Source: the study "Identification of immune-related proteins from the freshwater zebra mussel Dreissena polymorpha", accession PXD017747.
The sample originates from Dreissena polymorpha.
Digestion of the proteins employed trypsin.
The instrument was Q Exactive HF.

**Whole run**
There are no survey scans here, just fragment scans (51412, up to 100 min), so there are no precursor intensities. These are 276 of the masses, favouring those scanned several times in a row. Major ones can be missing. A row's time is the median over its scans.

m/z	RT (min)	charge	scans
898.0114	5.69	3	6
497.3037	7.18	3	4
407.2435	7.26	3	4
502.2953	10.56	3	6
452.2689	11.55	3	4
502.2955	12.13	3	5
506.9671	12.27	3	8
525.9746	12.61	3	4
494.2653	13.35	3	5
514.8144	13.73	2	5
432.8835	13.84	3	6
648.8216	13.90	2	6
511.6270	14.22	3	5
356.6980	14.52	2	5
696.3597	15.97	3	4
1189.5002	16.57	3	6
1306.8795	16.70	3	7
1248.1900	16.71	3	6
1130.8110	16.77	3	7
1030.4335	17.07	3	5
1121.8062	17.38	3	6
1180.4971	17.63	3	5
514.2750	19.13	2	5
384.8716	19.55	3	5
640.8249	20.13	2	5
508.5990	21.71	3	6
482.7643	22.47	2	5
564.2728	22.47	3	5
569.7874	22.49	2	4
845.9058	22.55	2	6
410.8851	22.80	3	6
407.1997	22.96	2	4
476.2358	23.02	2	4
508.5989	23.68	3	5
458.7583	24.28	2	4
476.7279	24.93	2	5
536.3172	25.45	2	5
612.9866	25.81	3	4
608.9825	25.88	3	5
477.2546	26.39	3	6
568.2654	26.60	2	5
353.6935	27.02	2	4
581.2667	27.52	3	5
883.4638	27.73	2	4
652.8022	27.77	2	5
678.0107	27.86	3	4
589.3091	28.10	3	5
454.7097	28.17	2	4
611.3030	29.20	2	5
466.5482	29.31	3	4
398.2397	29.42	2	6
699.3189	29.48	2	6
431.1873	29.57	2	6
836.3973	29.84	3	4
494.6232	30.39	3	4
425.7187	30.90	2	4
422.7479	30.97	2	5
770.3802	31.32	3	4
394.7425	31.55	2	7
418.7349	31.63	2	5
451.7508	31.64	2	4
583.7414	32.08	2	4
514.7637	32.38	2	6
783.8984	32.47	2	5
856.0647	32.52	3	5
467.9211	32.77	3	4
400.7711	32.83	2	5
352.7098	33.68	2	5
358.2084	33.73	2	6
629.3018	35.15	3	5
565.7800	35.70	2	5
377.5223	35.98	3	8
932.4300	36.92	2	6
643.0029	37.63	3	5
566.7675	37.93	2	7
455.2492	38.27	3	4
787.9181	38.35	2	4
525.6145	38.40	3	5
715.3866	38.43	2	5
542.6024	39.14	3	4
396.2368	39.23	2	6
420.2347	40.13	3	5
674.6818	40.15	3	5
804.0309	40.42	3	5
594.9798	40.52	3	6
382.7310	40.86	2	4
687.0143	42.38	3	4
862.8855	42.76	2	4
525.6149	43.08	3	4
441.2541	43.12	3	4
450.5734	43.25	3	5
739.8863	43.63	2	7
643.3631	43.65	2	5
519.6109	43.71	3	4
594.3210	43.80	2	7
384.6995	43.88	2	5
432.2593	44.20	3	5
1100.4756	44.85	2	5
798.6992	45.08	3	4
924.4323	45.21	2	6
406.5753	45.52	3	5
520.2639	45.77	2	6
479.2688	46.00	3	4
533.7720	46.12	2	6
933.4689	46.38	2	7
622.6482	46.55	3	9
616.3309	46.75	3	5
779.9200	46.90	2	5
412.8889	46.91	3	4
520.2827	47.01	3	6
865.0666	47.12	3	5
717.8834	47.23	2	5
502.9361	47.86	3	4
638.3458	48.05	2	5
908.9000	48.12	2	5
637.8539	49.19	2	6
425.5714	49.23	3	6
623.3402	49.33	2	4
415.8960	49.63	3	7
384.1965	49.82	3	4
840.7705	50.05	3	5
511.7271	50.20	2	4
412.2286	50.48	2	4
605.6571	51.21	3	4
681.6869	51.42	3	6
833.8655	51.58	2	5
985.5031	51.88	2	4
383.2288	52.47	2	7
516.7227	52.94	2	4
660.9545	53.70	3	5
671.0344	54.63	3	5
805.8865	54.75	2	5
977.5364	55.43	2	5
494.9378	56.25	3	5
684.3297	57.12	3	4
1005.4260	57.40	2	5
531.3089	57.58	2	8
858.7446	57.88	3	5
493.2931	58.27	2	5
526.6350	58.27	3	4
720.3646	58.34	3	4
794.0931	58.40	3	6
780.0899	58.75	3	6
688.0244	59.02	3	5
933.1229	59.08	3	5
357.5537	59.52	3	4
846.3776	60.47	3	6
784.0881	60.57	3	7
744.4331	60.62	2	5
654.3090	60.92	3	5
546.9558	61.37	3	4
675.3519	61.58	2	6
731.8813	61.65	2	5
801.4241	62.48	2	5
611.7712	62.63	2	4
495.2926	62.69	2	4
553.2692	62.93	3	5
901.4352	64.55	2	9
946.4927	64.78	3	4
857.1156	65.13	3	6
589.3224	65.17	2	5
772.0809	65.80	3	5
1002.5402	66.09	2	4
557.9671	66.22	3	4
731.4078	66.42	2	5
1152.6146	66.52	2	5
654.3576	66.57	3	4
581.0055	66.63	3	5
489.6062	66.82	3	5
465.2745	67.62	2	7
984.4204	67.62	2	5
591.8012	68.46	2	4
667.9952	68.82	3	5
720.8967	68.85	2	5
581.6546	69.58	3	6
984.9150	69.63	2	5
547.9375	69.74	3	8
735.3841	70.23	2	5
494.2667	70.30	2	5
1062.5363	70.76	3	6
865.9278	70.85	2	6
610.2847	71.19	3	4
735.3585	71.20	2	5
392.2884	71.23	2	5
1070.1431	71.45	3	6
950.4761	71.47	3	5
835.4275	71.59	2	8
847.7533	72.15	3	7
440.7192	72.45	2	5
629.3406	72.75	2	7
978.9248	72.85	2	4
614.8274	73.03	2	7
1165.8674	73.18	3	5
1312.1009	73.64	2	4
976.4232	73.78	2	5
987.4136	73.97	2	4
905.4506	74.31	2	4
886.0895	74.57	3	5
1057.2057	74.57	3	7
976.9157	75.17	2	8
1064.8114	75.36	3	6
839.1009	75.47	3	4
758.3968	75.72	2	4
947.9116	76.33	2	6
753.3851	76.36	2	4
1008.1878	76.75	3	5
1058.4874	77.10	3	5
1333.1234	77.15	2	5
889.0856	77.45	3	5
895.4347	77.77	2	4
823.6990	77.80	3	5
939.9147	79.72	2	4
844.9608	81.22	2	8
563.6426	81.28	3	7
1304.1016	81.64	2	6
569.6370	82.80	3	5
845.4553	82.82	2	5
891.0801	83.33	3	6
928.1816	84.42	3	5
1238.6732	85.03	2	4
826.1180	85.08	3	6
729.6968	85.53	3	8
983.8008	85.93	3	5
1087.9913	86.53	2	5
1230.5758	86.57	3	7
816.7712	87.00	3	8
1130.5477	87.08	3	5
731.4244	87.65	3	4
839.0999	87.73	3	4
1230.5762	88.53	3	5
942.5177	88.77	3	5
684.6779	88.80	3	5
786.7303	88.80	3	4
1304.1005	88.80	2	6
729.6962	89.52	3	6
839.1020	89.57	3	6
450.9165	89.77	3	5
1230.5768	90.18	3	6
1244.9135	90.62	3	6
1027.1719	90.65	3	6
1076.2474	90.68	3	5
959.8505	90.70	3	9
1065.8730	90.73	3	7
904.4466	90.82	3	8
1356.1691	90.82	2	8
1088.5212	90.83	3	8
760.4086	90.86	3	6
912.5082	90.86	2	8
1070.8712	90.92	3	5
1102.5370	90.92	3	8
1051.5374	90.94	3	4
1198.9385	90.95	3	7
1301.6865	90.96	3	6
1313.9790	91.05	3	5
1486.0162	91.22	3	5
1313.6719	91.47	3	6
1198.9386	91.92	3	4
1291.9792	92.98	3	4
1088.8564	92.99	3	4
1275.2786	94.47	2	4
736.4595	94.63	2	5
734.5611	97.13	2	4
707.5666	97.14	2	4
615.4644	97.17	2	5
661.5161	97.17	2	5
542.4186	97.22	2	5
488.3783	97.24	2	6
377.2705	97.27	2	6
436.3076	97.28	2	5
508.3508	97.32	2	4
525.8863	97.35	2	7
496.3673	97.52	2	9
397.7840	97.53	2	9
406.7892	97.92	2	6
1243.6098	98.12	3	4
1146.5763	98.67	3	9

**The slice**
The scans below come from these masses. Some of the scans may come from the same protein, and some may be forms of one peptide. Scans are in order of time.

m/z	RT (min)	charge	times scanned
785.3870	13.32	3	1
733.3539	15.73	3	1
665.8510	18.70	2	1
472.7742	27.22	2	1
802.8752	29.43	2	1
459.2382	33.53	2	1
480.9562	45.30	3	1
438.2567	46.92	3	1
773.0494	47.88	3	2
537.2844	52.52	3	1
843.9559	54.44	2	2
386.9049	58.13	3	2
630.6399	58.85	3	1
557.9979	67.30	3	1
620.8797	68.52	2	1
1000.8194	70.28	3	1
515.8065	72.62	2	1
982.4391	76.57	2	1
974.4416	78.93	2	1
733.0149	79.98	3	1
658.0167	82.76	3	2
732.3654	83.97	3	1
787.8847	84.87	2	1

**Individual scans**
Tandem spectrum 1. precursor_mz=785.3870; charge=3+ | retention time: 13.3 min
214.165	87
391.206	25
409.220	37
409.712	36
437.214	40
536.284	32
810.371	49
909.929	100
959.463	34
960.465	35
Best candidate: EVAHVAKPTSGQTDDNTTGNRR
Match probability: 60%
Other possibilities: another sequence or form, probability 40%
Source protein: Inverted formin-2 (DPMN_113086, A0A9D4QQH9), if the peptide is right
Fragment matches:
- a4+, 409.220
- y7++, 409.712
- b4+, 437.214
- b5+, 536.284
- y15++, 810.371
- y17++, 909.929
- y18++, 959.463

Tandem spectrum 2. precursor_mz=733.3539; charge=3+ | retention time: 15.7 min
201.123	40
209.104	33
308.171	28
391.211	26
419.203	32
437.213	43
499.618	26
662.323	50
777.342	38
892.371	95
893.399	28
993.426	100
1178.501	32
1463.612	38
Best candidate: EVAHVAKPTSGQTDDNTTGNR
Match probability: 90%
Source protein: Inverted formin-2 (DPMN_113086, A0A9D4QQH9)
Fragment matches:
- a2+, 201.123
- internal-AH, 209.104
- internal-VAH, 308.171
- b4-H2O+, 419.203
- b4+, 437.213
- y6+, 662.323
- y7+, 777.342
- y8+, 892.371
- y9+, 993.426
- y11+, 1178.501
- y14+, 1463.612

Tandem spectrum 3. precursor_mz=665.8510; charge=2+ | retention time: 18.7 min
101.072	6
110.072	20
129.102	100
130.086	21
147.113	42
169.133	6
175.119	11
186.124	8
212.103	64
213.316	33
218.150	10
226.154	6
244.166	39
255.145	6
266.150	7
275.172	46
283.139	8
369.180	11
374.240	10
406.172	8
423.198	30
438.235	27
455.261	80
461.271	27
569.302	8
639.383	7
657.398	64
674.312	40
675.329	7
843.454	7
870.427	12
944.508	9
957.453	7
Best candidate: KGNSTADPVSVGAK
Match probability: 99%
Source protein: Inverted formin-2 (DPMN_113086, A0A9D4QQH9)
Fragment matches:
- y1-H2O+, 129.102
- y1-NH3+, 130.086
- y1+, 147.113
- b2+, 186.124
- y2+, 218.150
- y3+, 275.172
- b3-NH3+, 283.139
- y4+, 374.240
- y5+, 461.271
- y7-H2O+, 639.383
- y7+, 657.398
- b7+, 674.312
- y9+, 843.454
- b9+, 870.427
- y10+, 944.508
- b10+, 957.453

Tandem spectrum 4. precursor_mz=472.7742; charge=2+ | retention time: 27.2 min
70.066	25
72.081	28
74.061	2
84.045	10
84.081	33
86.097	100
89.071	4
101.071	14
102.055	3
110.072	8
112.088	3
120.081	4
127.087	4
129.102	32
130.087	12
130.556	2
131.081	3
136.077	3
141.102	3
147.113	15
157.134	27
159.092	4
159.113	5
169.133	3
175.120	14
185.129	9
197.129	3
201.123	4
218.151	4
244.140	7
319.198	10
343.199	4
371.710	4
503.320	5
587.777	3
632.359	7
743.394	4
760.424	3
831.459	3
Best candidate: LAQEALTAK
Match probability: 99%
Source protein: Inverted formin-2 (DPMN_113086, A0A9D4QQH9)
Fragment matches:
- imm. T, 74.061
- imm. E-H2O, 84.045
- imm. K-NH3, 84.081
- imm. L/I, 86.097
- imm. Q, 101.071
- imm. E, 102.055
- y1-H2O+, 129.102
- y1-NH3+, 130.087
- y1+, 147.113
- a2+, 157.134
- b2+, 185.129
- y2-NH3+, 201.123
- y2+, 218.151
- y3+, 319.198
- y7-H2O++, 371.710
- y5+, 503.320
- y6+, 632.359
- y7-NH3+, 743.394
- y7+, 760.424
- y8+, 831.459

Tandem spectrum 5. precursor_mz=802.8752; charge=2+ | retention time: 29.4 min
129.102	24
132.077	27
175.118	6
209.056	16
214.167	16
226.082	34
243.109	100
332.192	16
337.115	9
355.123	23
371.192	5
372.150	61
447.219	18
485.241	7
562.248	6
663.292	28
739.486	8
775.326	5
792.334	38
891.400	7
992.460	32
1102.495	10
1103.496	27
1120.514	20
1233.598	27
Best candidate: NQEIQTVETDDNAK
Match probability: 99%
Source protein: Inverted formin-2 (DPMN_113086, A0A9D4QQH9)
Fragment matches:
- y1-H2O+, 129.102
- b2-NH3+, 226.082
- b2+, 243.109
- y3+, 332.192
- b3-NH3+, 355.123
- internal-QEI, 371.192
- b3+, 372.150
- y4+, 447.219
- b4+, 485.241
- y5+, 562.248
- y6+, 663.292
- y7+, 792.334
- y8+, 891.400
- y9+, 992.460
- y10-H2O+, 1102.495
- y10-NH3+, 1103.496
- y10+, 1120.514
- y11+, 1233.598

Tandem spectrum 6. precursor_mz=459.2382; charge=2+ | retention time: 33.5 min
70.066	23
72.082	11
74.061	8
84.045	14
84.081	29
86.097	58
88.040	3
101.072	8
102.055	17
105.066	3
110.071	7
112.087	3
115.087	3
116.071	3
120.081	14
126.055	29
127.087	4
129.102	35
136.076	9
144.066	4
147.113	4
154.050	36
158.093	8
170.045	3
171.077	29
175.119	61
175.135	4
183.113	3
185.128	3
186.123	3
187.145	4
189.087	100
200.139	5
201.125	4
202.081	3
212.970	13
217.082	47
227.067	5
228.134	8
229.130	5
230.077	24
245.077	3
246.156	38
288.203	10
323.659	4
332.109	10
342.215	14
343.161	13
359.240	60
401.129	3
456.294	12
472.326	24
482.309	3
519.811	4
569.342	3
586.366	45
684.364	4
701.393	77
Best candidate: SEDNILAR
Match probability: 99%
Source protein: Inverted formin-2 (DPMN_113086, A0A9D4QQH9)
Fragment matches:
- imm. E-H2O, 84.045
- imm. L/I, 86.097
- imm. D, 88.040
- imm. E, 102.055
- imm. R-NH3, 112.087
- y1-NH3+, 158.093
- y1+, 175.119
- internal-LA, 185.128
- a2+, 189.087
- internal-NI-CO, 200.139
- internal-DN-CO, 202.081
- b2+, 217.082
- internal-ED-H2O, 227.067
- internal-NI, 228.134
- y2-NH3+, 229.130
- internal-DN, 230.077
- internal-ED, 245.077
- y2+, 246.156
- b3+, 332.109
- y3-NH3+, 342.215
- internal-DNI, 343.161
- y3+, 359.240
- y4+, 472.326
- y5-NH3+, 569.342
- y5+, 586.366
- y6-NH3+, 684.364
- y6+, 701.393

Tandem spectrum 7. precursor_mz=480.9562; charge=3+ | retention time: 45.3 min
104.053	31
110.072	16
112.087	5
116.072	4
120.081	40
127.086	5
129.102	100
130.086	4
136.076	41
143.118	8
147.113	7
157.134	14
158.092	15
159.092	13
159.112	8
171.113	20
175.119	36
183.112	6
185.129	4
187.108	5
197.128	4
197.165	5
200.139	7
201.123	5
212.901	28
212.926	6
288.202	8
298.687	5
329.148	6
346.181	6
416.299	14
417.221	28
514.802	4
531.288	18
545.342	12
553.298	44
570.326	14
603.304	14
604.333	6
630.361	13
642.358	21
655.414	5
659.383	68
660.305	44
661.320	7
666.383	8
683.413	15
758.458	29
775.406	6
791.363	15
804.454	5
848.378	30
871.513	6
Best candidate: KIVDNIVNEIRK
Match probability: 99%
Source protein: Inverted formin-2 (DPMN_113086, A0A9D4QQH9)
Fragment matches:
- imm. R-NH3, 112.087
- y1-H2O+, 129.102
- y1-NH3+, 130.086
- y1+, 147.113
- y3-NH3++, 200.139
- internal-VDN, 329.148
- y3+, 416.299
- y4+, 545.342
- b5-NH3+, 553.298
- b5+, 570.326
- y5-NH3+, 642.358
- a6+, 655.414
- y5+, 659.383
- b6-NH3+, 666.383
- b6+, 683.413
- y6+, 758.458

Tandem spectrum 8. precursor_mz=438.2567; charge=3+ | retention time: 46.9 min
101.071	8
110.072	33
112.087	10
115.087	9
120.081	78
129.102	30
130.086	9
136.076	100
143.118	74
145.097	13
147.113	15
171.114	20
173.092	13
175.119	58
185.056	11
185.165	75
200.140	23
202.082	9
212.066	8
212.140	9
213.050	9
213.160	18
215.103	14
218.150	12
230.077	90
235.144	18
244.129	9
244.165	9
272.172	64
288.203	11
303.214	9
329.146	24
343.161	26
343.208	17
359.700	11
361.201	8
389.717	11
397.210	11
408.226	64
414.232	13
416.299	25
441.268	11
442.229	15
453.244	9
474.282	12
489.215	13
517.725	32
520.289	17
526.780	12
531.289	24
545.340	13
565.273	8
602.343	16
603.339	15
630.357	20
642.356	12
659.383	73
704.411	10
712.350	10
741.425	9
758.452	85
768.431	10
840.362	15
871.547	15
Relative to scan 7, the neutral mass is about 128.10 Da lighter. Shared peaks include that scan's y1+, y3+, y4+, y5+ and y6+. Shifted by that mass: scan 7's b5+ to 442.229 (b4+ here).
Best candidate: IVDNIVNEIRK
Match probability: 99%
Source protein: Inverted formin-2 (DPMN_113086, A0A9D4QQH9)
Fragment matches:
- imm. R-NH3, 112.087
- y1-H2O+, 129.102
- y1-NH3+, 130.086
- y1+, 147.113
- a2+, 185.165
- y3-NH3++, 200.140
- b2+, 213.160
- y2+, 303.214
- internal-VDN, 329.146
- internal-DNI, 343.161
- a4+, 414.232
- y3+, 416.299
- b4+, 442.229
- y4+, 545.340
- y5-NH3+, 642.356
- y5+, 659.383
- y6-NH3+, 741.425
- y6+, 758.452
- b7+, 768.431

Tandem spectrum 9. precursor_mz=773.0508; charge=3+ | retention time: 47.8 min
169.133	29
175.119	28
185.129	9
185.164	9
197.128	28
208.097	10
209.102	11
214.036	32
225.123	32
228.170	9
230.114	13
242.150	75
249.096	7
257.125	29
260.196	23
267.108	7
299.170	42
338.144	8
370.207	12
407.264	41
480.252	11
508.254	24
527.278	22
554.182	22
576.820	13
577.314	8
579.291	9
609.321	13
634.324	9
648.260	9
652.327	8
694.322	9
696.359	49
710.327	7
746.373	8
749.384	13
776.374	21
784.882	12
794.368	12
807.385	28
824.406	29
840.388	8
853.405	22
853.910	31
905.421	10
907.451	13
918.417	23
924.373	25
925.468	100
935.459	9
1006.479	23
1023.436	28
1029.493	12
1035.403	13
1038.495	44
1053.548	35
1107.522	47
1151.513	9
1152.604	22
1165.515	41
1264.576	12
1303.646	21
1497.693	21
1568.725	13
Best candidate: LQGALEHADDDVKTQSSDFIK
Match probability: 99%
Source protein: Inverted formin-2 (DPMN_113086, A0A9D4QQH9)
Fragment matches:
- internal-AL, 185.129
- internal-HA, 209.102
- b2-NH3+, 225.123
- internal-VK, 228.170
- internal-TQ, 230.114
- b2+, 242.150
- internal-EH-H2O, 249.096
- internal-QGA, 257.125
- y2+, 260.196
- internal-EH, 267.108
- b3+, 299.170
- internal-EHA, 338.144
- b4+, 370.207
- y3+, 407.264
- y9++, 527.278
- y10++, 576.820
- y5+, 609.321
- y11++, 634.324
- y6+, 696.359
- b7+, 749.384
- y14-NH3++, 776.374
- y14++, 784.882
- y7-NH3+, 807.385
- y7+, 824.406
- y15++, 853.405
- y15++ isotope, 853.910
- y8-H2O+, 907.451
- b9-NH3+, 918.417
- y8+, 925.468
- b9+, 935.459
- b19++, 1029.493
- y19++, 1038.495
- y9+, 1053.548
- y10+, 1152.604
- b11+, 1165.515
- b12+, 1264.576
- y13+, 1497.693
- y14+, 1568.725

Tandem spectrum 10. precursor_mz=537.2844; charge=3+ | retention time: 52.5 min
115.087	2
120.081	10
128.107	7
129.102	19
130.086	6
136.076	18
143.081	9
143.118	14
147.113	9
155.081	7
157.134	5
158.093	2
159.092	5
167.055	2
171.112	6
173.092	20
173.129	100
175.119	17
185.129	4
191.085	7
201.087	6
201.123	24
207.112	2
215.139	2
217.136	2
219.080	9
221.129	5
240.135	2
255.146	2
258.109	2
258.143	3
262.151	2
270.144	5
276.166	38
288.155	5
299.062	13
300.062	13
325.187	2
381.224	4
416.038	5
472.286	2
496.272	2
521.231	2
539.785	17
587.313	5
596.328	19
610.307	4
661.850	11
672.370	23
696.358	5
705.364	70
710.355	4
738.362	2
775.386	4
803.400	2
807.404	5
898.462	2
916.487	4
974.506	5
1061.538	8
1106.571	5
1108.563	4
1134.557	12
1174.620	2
Best candidate: SLSMLSYRPAVETR
Match probability: 99%
Source protein: Inverted formin-2 (DPMN_113086, A0A9D4QQH9)
Fragment matches:
- imm. Y, 136.076
- internal-AV-CO, 143.118
- y1-NH3+, 158.093
- internal-AV, 171.112
- a2+, 173.129
- y1+, 175.119
- internal-SM-CO, 191.085
- b2+, 201.123
- internal-SM, 219.080
- b3-H2O+, 270.144
- y2+, 276.166
- b3+, 288.155
- y8++, 496.272
- y9++, 539.785
- y10++, 596.328
- y11++, 661.850
- y6+, 672.370
- y12-H2O++, 696.358
- y12++, 705.364
- y8-NH3+, 974.506
- y9-NH3+, 1061.538
- b10+, 1106.571
- y10-NH3+, 1174.620

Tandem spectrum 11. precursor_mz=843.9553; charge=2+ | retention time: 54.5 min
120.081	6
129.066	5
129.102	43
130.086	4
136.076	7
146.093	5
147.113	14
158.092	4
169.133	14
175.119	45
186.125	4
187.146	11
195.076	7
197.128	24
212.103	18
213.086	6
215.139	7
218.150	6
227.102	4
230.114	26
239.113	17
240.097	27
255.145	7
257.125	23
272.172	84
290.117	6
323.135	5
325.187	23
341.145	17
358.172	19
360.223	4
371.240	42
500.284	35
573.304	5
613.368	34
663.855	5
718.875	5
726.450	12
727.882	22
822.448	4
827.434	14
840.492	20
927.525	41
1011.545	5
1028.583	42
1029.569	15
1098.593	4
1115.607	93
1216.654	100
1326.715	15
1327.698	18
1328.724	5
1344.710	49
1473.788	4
Best candidate: ITQQTSTSNLLEVPR
Match probability: 99%
Source protein: Inverted formin-2 (DPMN_113086, A0A9D4QQH9)
Fragment matches:
- y1-NH3+, 158.092
- y1+, 175.119
- a2+, 187.146
- b2-H2O+, 197.128
- internal-TQ-H2O, 212.103
- b2+, 215.139
- internal-TQ, 230.114
- y2-NH3+, 255.145
- internal-QQ, 257.125
- y2+, 272.172
- b3-H2O+, 325.187
- internal-TQQ, 358.172
- y3+, 371.240
- y4+, 500.284
- y5+, 613.368
- y12-H2O++, 663.855
- y6+, 726.450
- y13-H2O++, 727.882
- y7+, 840.492
- y8+, 927.525
- y9-NH3+, 1011.545
- y9+, 1028.583
- y10+, 1115.607
- y11+, 1216.654
- y12-NH3+, 1327.698
- y12+, 1344.710

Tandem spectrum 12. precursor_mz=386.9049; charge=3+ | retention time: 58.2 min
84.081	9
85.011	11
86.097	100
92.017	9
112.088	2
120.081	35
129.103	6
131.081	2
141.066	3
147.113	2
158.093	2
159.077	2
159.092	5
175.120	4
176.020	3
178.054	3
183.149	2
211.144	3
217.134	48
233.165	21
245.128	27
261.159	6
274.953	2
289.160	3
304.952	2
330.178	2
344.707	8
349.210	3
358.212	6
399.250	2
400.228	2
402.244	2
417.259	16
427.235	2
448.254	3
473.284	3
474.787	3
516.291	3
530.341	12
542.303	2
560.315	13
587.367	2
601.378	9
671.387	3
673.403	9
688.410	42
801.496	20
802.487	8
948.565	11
Best candidate: IPFLSALNRK
Match probability: 99%
Source protein: Inverted formin-2 (DPMN_113086, A0A9D4QQH9)
Fragment matches:
- imm. K-NH3, 84.081
- imm. L/I, 86.097
- imm. R-NH3, 112.088
- imm. F, 120.081
- y1-H2O+, 129.103
- internal-SA-CO, 131.081
- internal-SA-H2O, 141.066
- y1+, 147.113
- internal-SA, 159.077
- a2+, 183.149
- b2+, 211.144
- internal-PF-CO, 217.134
- internal-FL-CO, 233.165
- internal-PF, 245.128
- internal-FL, 261.159
- y6++, 344.707
- y9+++, 349.210
- b3+, 358.212
- y3-NH3+, 400.228
- y3+, 417.259
- y8++, 474.787
- y4+, 530.341
- y5+, 601.378
- y6-NH3+, 671.387
- y6+, 688.410
- y7+, 801.496
- y8+, 948.565

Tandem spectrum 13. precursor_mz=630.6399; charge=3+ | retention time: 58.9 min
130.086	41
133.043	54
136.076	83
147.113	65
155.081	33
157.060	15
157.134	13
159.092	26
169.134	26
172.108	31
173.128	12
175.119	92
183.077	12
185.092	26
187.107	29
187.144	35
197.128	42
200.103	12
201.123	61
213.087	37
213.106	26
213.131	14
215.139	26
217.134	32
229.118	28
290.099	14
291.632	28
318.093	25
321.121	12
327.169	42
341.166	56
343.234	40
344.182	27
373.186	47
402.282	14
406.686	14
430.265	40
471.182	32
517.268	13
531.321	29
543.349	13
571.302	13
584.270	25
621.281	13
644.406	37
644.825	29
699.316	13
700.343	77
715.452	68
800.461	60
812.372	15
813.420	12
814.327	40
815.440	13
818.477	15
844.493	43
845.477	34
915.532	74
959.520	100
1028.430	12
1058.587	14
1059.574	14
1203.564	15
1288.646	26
Best candidate: QASSDIDDVDEAIERVK
Match probability: 99%
Source protein: Inverted formin-2 (DPMN_113086, A0A9D4QQH9)
Fragment matches:
- y1-NH3+, 130.086
- y1+, 147.113
- a2+, 172.108
- b2-NH3+, 183.077
- b2+, 200.103
- internal-SSD, 290.099
- y3+, 402.282
- b5-H2O+, 471.182
- y4+, 531.321
- b6-H2O+, 584.270
- y5+, 644.406
- y11++, 644.825
- y6+, 715.452
- b8-H2O+, 814.327
- y7+, 844.493
- y8+, 959.520
- b10-H2O+, 1028.430
- y9+, 1058.587
- y11+, 1288.646

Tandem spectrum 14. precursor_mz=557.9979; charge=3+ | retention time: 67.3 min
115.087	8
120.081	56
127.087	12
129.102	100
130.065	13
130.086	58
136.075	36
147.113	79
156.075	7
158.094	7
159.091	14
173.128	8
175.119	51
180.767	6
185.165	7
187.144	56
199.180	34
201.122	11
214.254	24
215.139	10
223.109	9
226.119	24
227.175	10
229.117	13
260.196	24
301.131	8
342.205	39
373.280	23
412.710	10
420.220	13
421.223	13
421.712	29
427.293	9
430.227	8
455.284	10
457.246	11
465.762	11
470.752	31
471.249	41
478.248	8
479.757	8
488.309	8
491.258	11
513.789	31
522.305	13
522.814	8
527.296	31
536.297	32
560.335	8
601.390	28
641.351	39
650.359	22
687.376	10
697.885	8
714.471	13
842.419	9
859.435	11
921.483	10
Best candidate: QFRKPSDVIIDLIK
Match probability: 99%
Source protein: Inverted formin-2 (DPMN_113086, A0A9D4QQH9)
Fragment matches:
- imm. F, 120.081
- y1-H2O+, 129.102
- y1-NH3+, 130.086
- y1+, 147.113
- y3++, 187.144
- internal-II-CO, 199.180
- internal-ID-CO, 201.122
- internal-II, 227.175
- internal-ID, 229.117
- y2+, 260.196
- internal-IID, 342.205
- y3+, 373.280
- b7-H2O++, 421.223
- b7-NH3++, 421.712
- b7++, 430.227
- internal-IIDL, 455.284
- b8-H2O++, 470.752
- b8-NH3++, 471.249
- b8++, 479.757
- y4+, 488.309
- b9-H2O++, 527.296
- b9++, 536.297
- b4+, 560.335
- y5+, 601.390
- b11-H2O++, 641.351
- b11++, 650.359
- b12-H2O++, 697.885
- y6+, 714.471
- b7-NH3+, 842.419
- b7+, 859.435

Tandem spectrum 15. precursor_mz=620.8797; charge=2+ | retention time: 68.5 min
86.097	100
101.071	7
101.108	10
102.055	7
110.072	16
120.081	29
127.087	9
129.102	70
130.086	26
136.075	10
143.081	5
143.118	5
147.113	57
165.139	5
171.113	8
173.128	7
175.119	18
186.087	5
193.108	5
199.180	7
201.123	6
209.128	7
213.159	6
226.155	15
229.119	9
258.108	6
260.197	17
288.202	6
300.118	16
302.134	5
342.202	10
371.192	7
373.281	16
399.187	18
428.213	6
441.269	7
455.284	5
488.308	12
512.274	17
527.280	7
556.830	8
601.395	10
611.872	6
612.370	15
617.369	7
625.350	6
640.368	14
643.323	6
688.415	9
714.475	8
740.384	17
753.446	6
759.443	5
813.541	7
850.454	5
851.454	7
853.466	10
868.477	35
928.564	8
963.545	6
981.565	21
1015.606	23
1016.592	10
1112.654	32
Against scan 14, the neutral mass is about 431.23 Da lighter. The peaks in common include scan 14's y1+, y2+, y3+, y4+, y5+ and y6+. Moved by the same mass: that scan's b7+ to 428.213 (b4+ here).
Best candidate: KPSDVIIDLIK
Match probability: 99%
Source protein: Inverted formin-2 (DPMN_113086, A0A9D4QQH9)
Fragment matches:
- imm. L/I, 86.097
- a1+, 101.108
- y1-H2O+, 129.102
- y1-NH3+, 130.086
- y1+, 147.113
- internal-ID-CO, 201.123
- b2-NH3+, 209.128
- internal-VI, 213.159
- b2+, 226.155
- internal-ID, 229.119
- y2+, 260.197
- internal-PSD, 300.118
- internal-SDV, 302.134
- internal-IID, 342.202
- y3+, 373.281
- internal-PSDV, 399.187
- b4+, 428.213
- internal-DVII, 441.269
- internal-IIDL, 455.284
- y4+, 488.308
- internal-PSDVI, 512.274
- b5+, 527.280
- y10++, 556.830
- y5+, 601.395
- precursor-H2O++, 611.872
- precursor-NH3++, 612.370
- b6+, 640.368
- y6+, 714.475
- b7+, 753.446
- y7+, 813.541
- b8-NH3+, 851.454
- b8+, 868.477
- y8+, 928.564
- b9-H2O+, 963.545
- b9+, 981.565
- y9+, 1015.606
- y10+, 1112.654

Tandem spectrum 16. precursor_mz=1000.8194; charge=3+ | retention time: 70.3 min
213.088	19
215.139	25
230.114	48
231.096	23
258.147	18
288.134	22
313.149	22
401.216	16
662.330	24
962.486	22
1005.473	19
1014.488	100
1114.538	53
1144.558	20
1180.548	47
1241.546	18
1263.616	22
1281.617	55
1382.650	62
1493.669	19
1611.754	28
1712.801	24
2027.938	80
Best candidate: TIWTQTEIPAFTTQTTSMNSVEEKEK
Match probability: 90%
Source protein: Inverted formin-2 (DPMN_113086, A0A9D4QQH9)
Fragment matches:
- internal-TE-H2O, 213.088
- b2+, 215.139
- internal-TQ, 230.114
- internal-TE, 231.096
- y2-H2O+, 258.147
- internal-WT, 288.134
- b3+, 401.216
- y5+, 662.330
- y8+, 962.486
- y18-H2O++, 1005.473
- y18++, 1014.488
- y10+, 1180.548
- y11+, 1281.617
- y12+, 1382.650
- y13-NH3+, 1493.669
- y14+, 1611.754
- y15+, 1712.801
- y18+, 2027.938

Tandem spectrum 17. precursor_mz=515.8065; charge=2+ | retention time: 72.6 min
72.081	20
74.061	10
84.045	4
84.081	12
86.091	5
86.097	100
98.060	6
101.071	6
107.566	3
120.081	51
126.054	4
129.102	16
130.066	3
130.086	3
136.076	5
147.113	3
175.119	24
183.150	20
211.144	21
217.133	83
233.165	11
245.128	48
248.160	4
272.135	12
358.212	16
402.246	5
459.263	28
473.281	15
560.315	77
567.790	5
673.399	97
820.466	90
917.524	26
Against scan 12, the neutral mass is about 128.09 Da lighter. The peaks in common include scan 12's b2+ and b3+. Shifted by that mass: scan 12's y4+ to 402.246 (y3+ here), y5+ to 473.281 (y4+ here), y6+ to 560.315 (y5+ here), y7+ to 673.399 (y6+ here), y8+ to 820.466 (y7+ here).
Best candidate: IPFLSALNR
Match probability: 99%
Source protein: Inverted formin-2 (DPMN_113086, A0A9D4QQH9)
Fragment matches:
- imm. L/I, 86.097
- imm. F, 120.081
- y1+, 175.119
- a2+, 183.150
- b2+, 211.144
- internal-PF-CO, 217.133
- internal-PF, 245.128
- y2-NH3+, 272.135
- b3+, 358.212
- y3+, 402.246
- y8++, 459.263
- y4+, 473.281
- y5+, 560.315
- y6+, 673.399
- y7+, 820.466
- y8+, 917.524

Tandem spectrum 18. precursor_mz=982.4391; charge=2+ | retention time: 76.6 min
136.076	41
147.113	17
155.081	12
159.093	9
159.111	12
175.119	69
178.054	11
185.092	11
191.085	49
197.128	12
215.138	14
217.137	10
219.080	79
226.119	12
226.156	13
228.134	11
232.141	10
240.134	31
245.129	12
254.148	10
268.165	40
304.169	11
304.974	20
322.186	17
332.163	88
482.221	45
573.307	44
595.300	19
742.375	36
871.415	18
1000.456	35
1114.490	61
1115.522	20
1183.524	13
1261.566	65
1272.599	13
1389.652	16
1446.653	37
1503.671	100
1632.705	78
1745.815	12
Best candidate: M[Oxidation]ALEGGQFNEEFLC[Carbamidomethyl]FR
Match probability: 99%
Source protein: Inverted formin-2 (DPMN_113086, A0A9D4QQH9)
Fragment matches:
- b2-CH4SO+, 155.081
- y1+, 175.119
- a2+, 191.085
- b2+, 219.080
- b3-CH4SO+, 268.165
- a3+, 304.169
- y2+, 322.186
- b3+, 332.163
- y3+, 482.221
- y4+, 595.300
- y5+, 742.375
- y6+, 871.415
- y7+, 1000.456
- y8+, 1114.490
- y9+, 1261.566
- y10+, 1389.652
- y11+, 1446.653
- y12+, 1503.671
- y13+, 1632.705
- y14+, 1745.815

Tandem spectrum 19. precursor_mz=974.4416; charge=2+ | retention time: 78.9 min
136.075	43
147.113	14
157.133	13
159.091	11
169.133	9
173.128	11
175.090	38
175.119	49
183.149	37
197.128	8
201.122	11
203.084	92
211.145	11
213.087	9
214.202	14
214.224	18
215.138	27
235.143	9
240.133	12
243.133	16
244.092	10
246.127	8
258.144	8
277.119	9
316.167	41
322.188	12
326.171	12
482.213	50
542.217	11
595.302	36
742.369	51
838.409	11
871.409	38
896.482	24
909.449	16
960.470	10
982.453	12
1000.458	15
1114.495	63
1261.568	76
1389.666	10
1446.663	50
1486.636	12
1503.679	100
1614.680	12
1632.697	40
Relative to scan 18, the neutral mass is about 16.00 Da lighter. Shared peaks include that scan's y5+, y6+, y7+, y8+, y9+, y11+, y12+ and y13+. Shifted by that mass: scan 18's b2+ to 203.084, b3+ to 316.167.
Best candidate: MALEGGQFNEEFLC[Carbamidomethyl]FR
Match probability: 99%
Source protein: Inverted formin-2 (DPMN_113086, A0A9D4QQH9)
Fragment matches:
- a2+, 175.090
- y1+, 175.119
- b2+, 203.084
- internal-LE-CO, 215.138
- internal-LE, 243.133
- internal-NE, 244.092
- internal-EF, 277.119
- b3+, 316.167
- y2+, 322.188
- y3+, 482.213
- y4+, 595.302
- y5+, 742.369
- y6+, 871.409
- y7-H2O+, 982.453
- y7+, 1000.458
- y8+, 1114.495
- y9+, 1261.568
- y11+, 1446.663
- y12-NH3+, 1486.636
- y12+, 1503.679
- y13-H2O+, 1614.680
- y13+, 1632.697

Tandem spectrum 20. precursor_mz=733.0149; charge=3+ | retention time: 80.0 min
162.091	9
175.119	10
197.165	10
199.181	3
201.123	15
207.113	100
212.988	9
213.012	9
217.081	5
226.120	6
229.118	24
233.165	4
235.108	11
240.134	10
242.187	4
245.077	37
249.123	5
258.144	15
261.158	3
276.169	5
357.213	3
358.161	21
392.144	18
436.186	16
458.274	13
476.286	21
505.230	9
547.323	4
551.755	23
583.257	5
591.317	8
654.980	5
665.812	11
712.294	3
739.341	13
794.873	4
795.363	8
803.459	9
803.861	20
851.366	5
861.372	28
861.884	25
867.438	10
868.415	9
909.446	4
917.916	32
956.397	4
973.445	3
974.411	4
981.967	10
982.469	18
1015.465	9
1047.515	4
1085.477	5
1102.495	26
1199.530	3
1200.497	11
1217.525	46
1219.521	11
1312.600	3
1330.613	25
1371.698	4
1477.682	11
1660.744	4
Best candidate: SFKLDEFLDSFREFC[Carbamidomethyl]EK
Match probability: 99%
Source protein: Inverted formin-2 (DPMN_113086, A0A9D4QQH9)
Fragment matches:
- internal-LD-CO, 201.123
- a2+, 207.113
- internal-DE-CO, 217.081
- internal-LD, 229.118
- internal-FL-CO, 233.165
- b2+, 235.108
- internal-KL, 242.187
- internal-DE, 245.077
- y2-H2O+, 258.144
- internal-FL, 261.158
- internal-FK, 276.169
- internal-KLD, 357.213
- internal-LDE, 358.161
- internal-DEF, 392.144
- y3+, 436.186
- b4-H2O+, 458.274
- b4+, 476.286
- internal-LDEF, 505.230
- y8++, 551.755
- y4+, 583.257
- b5+, 591.317
- y15+++, 654.980
- y10++, 665.812
- y5+, 712.294
- y11++, 739.341
- y12-H2O++, 794.873
- y12-NH3++, 795.363
- y12++, 803.861
- y6-NH3+, 851.366
- y13++, 861.372
- b7+, 867.438
- y6+, 868.415
- y14++, 917.916
- y15-NH3++, 973.445
- y15++, 981.967
- y15++ isotope, 982.469
- y7+, 1015.465
- y8-NH3+, 1085.477
- y8+, 1102.495
- y9-H2O+, 1199.530
- y9-NH3+, 1200.497
- y9+, 1217.525
- b11-NH3+, 1312.600
- y10+, 1330.613
- y11+, 1477.682

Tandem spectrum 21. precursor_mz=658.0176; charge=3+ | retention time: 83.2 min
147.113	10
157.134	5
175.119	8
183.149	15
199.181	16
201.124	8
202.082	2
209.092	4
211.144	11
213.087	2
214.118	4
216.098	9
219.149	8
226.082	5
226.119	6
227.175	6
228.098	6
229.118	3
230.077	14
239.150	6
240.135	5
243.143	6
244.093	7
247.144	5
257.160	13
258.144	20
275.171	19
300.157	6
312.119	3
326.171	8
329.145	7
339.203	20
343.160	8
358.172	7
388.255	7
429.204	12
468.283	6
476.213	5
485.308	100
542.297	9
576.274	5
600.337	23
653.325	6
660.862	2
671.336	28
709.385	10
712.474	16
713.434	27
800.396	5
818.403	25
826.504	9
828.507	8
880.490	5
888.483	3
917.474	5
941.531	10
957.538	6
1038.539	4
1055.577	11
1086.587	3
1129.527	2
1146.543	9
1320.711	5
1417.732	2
Best candidate: NKDALEFVNDLLDPLQK
Match probability: 99%
Source protein: Inverted formin-2 (DPMN_113086, A0A9D4QQH9)
Fragment matches:
- y1+, 147.113
- internal-PL-CO, 183.149
- internal-LL-CO, 199.181
- internal-DL-CO, 201.124
- internal-ND-CO, 202.082
- internal-PL, 211.144
- internal-DP, 213.087
- internal-VN, 214.118
- internal-FV-CO, 219.149
- b2-NH3+, 226.119
- internal-LL, 227.175
- internal-DL, 229.118
- internal-ND, 230.077
- b2+, 243.143
- internal-FV, 247.144
- y2-H2O+, 257.160
- y2-NH3+, 258.144
- y2+, 275.171
- internal-DAL, 300.157
- internal-LDP, 326.171
- internal-VND, 329.145
- internal-PLQ, 339.203
- internal-NDL, 343.160
- b3+, 358.172
- y3+, 388.255
- y4-NH3+, 468.283
- internal-FVND, 476.213
- y4+, 485.308
- b5+, 542.297
- y5+, 600.337
- b6-H2O+, 653.325
- b6+, 671.336
- b7-H2O+, 800.396
- b7+, 818.403
- y7+, 826.504
- b8+, 917.474
- y8+, 941.531
- y9-NH3+, 1038.539
- y9+, 1055.577
- b10+, 1146.543

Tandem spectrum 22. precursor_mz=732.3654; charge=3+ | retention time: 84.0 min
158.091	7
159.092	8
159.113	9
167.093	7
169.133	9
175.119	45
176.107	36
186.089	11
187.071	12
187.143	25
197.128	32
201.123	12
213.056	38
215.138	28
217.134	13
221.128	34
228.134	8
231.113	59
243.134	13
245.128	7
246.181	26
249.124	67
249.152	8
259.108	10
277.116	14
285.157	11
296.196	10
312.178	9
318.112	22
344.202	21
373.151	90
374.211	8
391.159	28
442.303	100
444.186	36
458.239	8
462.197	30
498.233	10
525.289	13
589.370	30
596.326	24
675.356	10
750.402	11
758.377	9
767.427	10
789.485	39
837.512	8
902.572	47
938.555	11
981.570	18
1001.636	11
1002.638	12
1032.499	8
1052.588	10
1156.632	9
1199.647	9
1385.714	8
Best candidate: FTLEGMMGEFATLK[Carbamyl]ANVHR
Match probability: 90%
Source protein: Inverted formin-2 (DPMN_113086, A0A9D4QQH9)
Fragment matches:
- y1-NH3+, 158.091
- y1+, 175.119
- a2+, 221.128
- b2-H2O+, 231.113
- b2+, 249.124
- internal-ANV, 285.157
- y2+, 312.178
- internal-EGM, 318.112
- b3-H2O+, 344.202
- y4+, 525.289
- y5+, 596.326
- y6-NH3+, 750.402
- y6+, 767.427
- y8+, 981.570
- y9+, 1052.588
- y10+, 1199.647
- y12+, 1385.714

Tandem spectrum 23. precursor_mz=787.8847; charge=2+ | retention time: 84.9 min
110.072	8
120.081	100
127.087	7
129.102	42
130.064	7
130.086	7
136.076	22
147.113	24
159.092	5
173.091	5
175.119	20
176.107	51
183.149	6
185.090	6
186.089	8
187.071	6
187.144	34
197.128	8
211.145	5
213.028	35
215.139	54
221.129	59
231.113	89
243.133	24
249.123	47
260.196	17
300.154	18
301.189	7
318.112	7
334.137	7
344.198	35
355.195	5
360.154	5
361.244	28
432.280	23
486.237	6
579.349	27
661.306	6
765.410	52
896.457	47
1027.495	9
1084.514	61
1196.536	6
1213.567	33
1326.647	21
Compared with scan 22, this peptide measures about 620.32 Da lighter. Recurring here: that scan's b2+. Moved by the same mass: that scan's y6+ to 147.113 (y1+ here), y8+ to 361.244 (y3+ here), y12+ to 765.410 (y7+ here).
Best candidate: FTLEGMMGEFATLK
Match probability: 99%
Source protein: Inverted formin-2 (DPMN_113086, A0A9D4QQH9)
Fragment matches:
- imm. F, 120.081
- y1-H2O+, 129.102
- y1-NH3+, 130.086
- y1+, 147.113
- internal-AT, 173.091
- internal-EG, 187.071
- internal-TL-CO, 187.144
- internal-TL-H2O, 197.128
- internal-TL, 215.139
- a2+, 221.129
- b2-H2O+, 231.113
- internal-LE, 243.133
- b2+, 249.123
- y2+, 260.196
- internal-LEG, 300.154
- internal-EGM, 318.112
- internal-GEF, 334.137
- b3-H2O+, 344.198
- y3+, 361.244
- y4+, 432.280
- y5+, 579.349
- b6-H2O+, 661.306
- y7+, 765.410
- y8+, 896.457
- y9+, 1027.495
- y10+, 1084.514
- y11-NH3+, 1196.536
- y11+, 1213.567
- y12+, 1326.647

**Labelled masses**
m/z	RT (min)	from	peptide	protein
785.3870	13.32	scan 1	EVAHVAKPTSGQTDDNTTGNRR (uncertain)	Inverted formin-2 (A0A9D4QQH9), if the peptide is right
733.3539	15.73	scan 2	EVAHVAKPTSGQTDDNTTGNR	Inverted formin-2 (A0A9D4QQH9)
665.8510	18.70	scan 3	KGNSTADPVSVGAK	Inverted formin-2 (A0A9D4QQH9)
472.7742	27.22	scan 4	LAQEALTAK	Inverted formin-2 (A0A9D4QQH9)
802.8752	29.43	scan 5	NQEIQTVETDDNAK	Inverted formin-2 (A0A9D4QQH9)
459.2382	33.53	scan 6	SEDNILAR	Inverted formin-2 (A0A9D4QQH9)
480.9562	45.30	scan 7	KIVDNIVNEIRK	Inverted formin-2 (A0A9D4QQH9)
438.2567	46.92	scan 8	IVDNIVNEIRK	Inverted formin-2 (A0A9D4QQH9)
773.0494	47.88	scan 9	LQGALEHADDDVKTQSSDFIK	Inverted formin-2 (A0A9D4QQH9)
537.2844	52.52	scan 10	SLSMLSYRPAVETR	Inverted formin-2 (A0A9D4QQH9)
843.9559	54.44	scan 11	ITQQTSTSNLLEVPR	Inverted formin-2 (A0A9D4QQH9)
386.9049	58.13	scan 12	IPFLSALNRK	Inverted formin-2 (A0A9D4QQH9)
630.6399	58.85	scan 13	QASSDIDDVDEAIERVK	Inverted formin-2 (A0A9D4QQH9)
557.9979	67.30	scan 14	QFRKPSDVIIDLIK	Inverted formin-2 (A0A9D4QQH9)
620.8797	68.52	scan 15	KPSDVIIDLIK	Inverted formin-2 (A0A9D4QQH9)
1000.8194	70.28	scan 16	TIWTQTEIPAFTTQTTSMNSVEEKEK	Inverted formin-2 (A0A9D4QQH9)
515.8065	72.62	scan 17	IPFLSALNR	Inverted formin-2 (A0A9D4QQH9)
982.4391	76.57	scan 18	M[Oxidation]ALEGGQFNEEFLC[Carbamidomethyl]FR	Inverted formin-2 (A0A9D4QQH9)
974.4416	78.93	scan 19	MALEGGQFNEEFLC[Carbamidomethyl]FR	Inverted formin-2 (A0A9D4QQH9)
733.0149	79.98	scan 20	SFKLDEFLDSFREFC[Carbamidomethyl]EK	Inverted formin-2 (A0A9D4QQH9)
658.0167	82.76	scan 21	NKDALEFVNDLLDPLQK	Inverted formin-2 (A0A9D4QQH9)
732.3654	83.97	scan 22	FTLEGMMGEFATLK[Carbamyl]ANVHR	Inverted formin-2 (A0A9D4QQH9)
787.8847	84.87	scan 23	FTLEGMMGEFATLK	Inverted formin-2 (A0A9D4QQH9)

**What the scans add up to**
- Scans 2, 3, 4, 5, 6, 7, 8, 9, 10, 11, 12, 13, 14, 15, 16, 17, 18, 19, 20, 21, 22 and 23: 21 peptides of Inverted formin-2 (DPMN_113086, A0A9D4QQH9). These scans cover residues 71-78, 163-217, 293-318, 565-573, 591-604, 764-784, 809-822, 974-990, 994-1050, 1066-1082, 1127-1138 and 1149-1162 of its 1162 residues. Scan 1 may belong here too.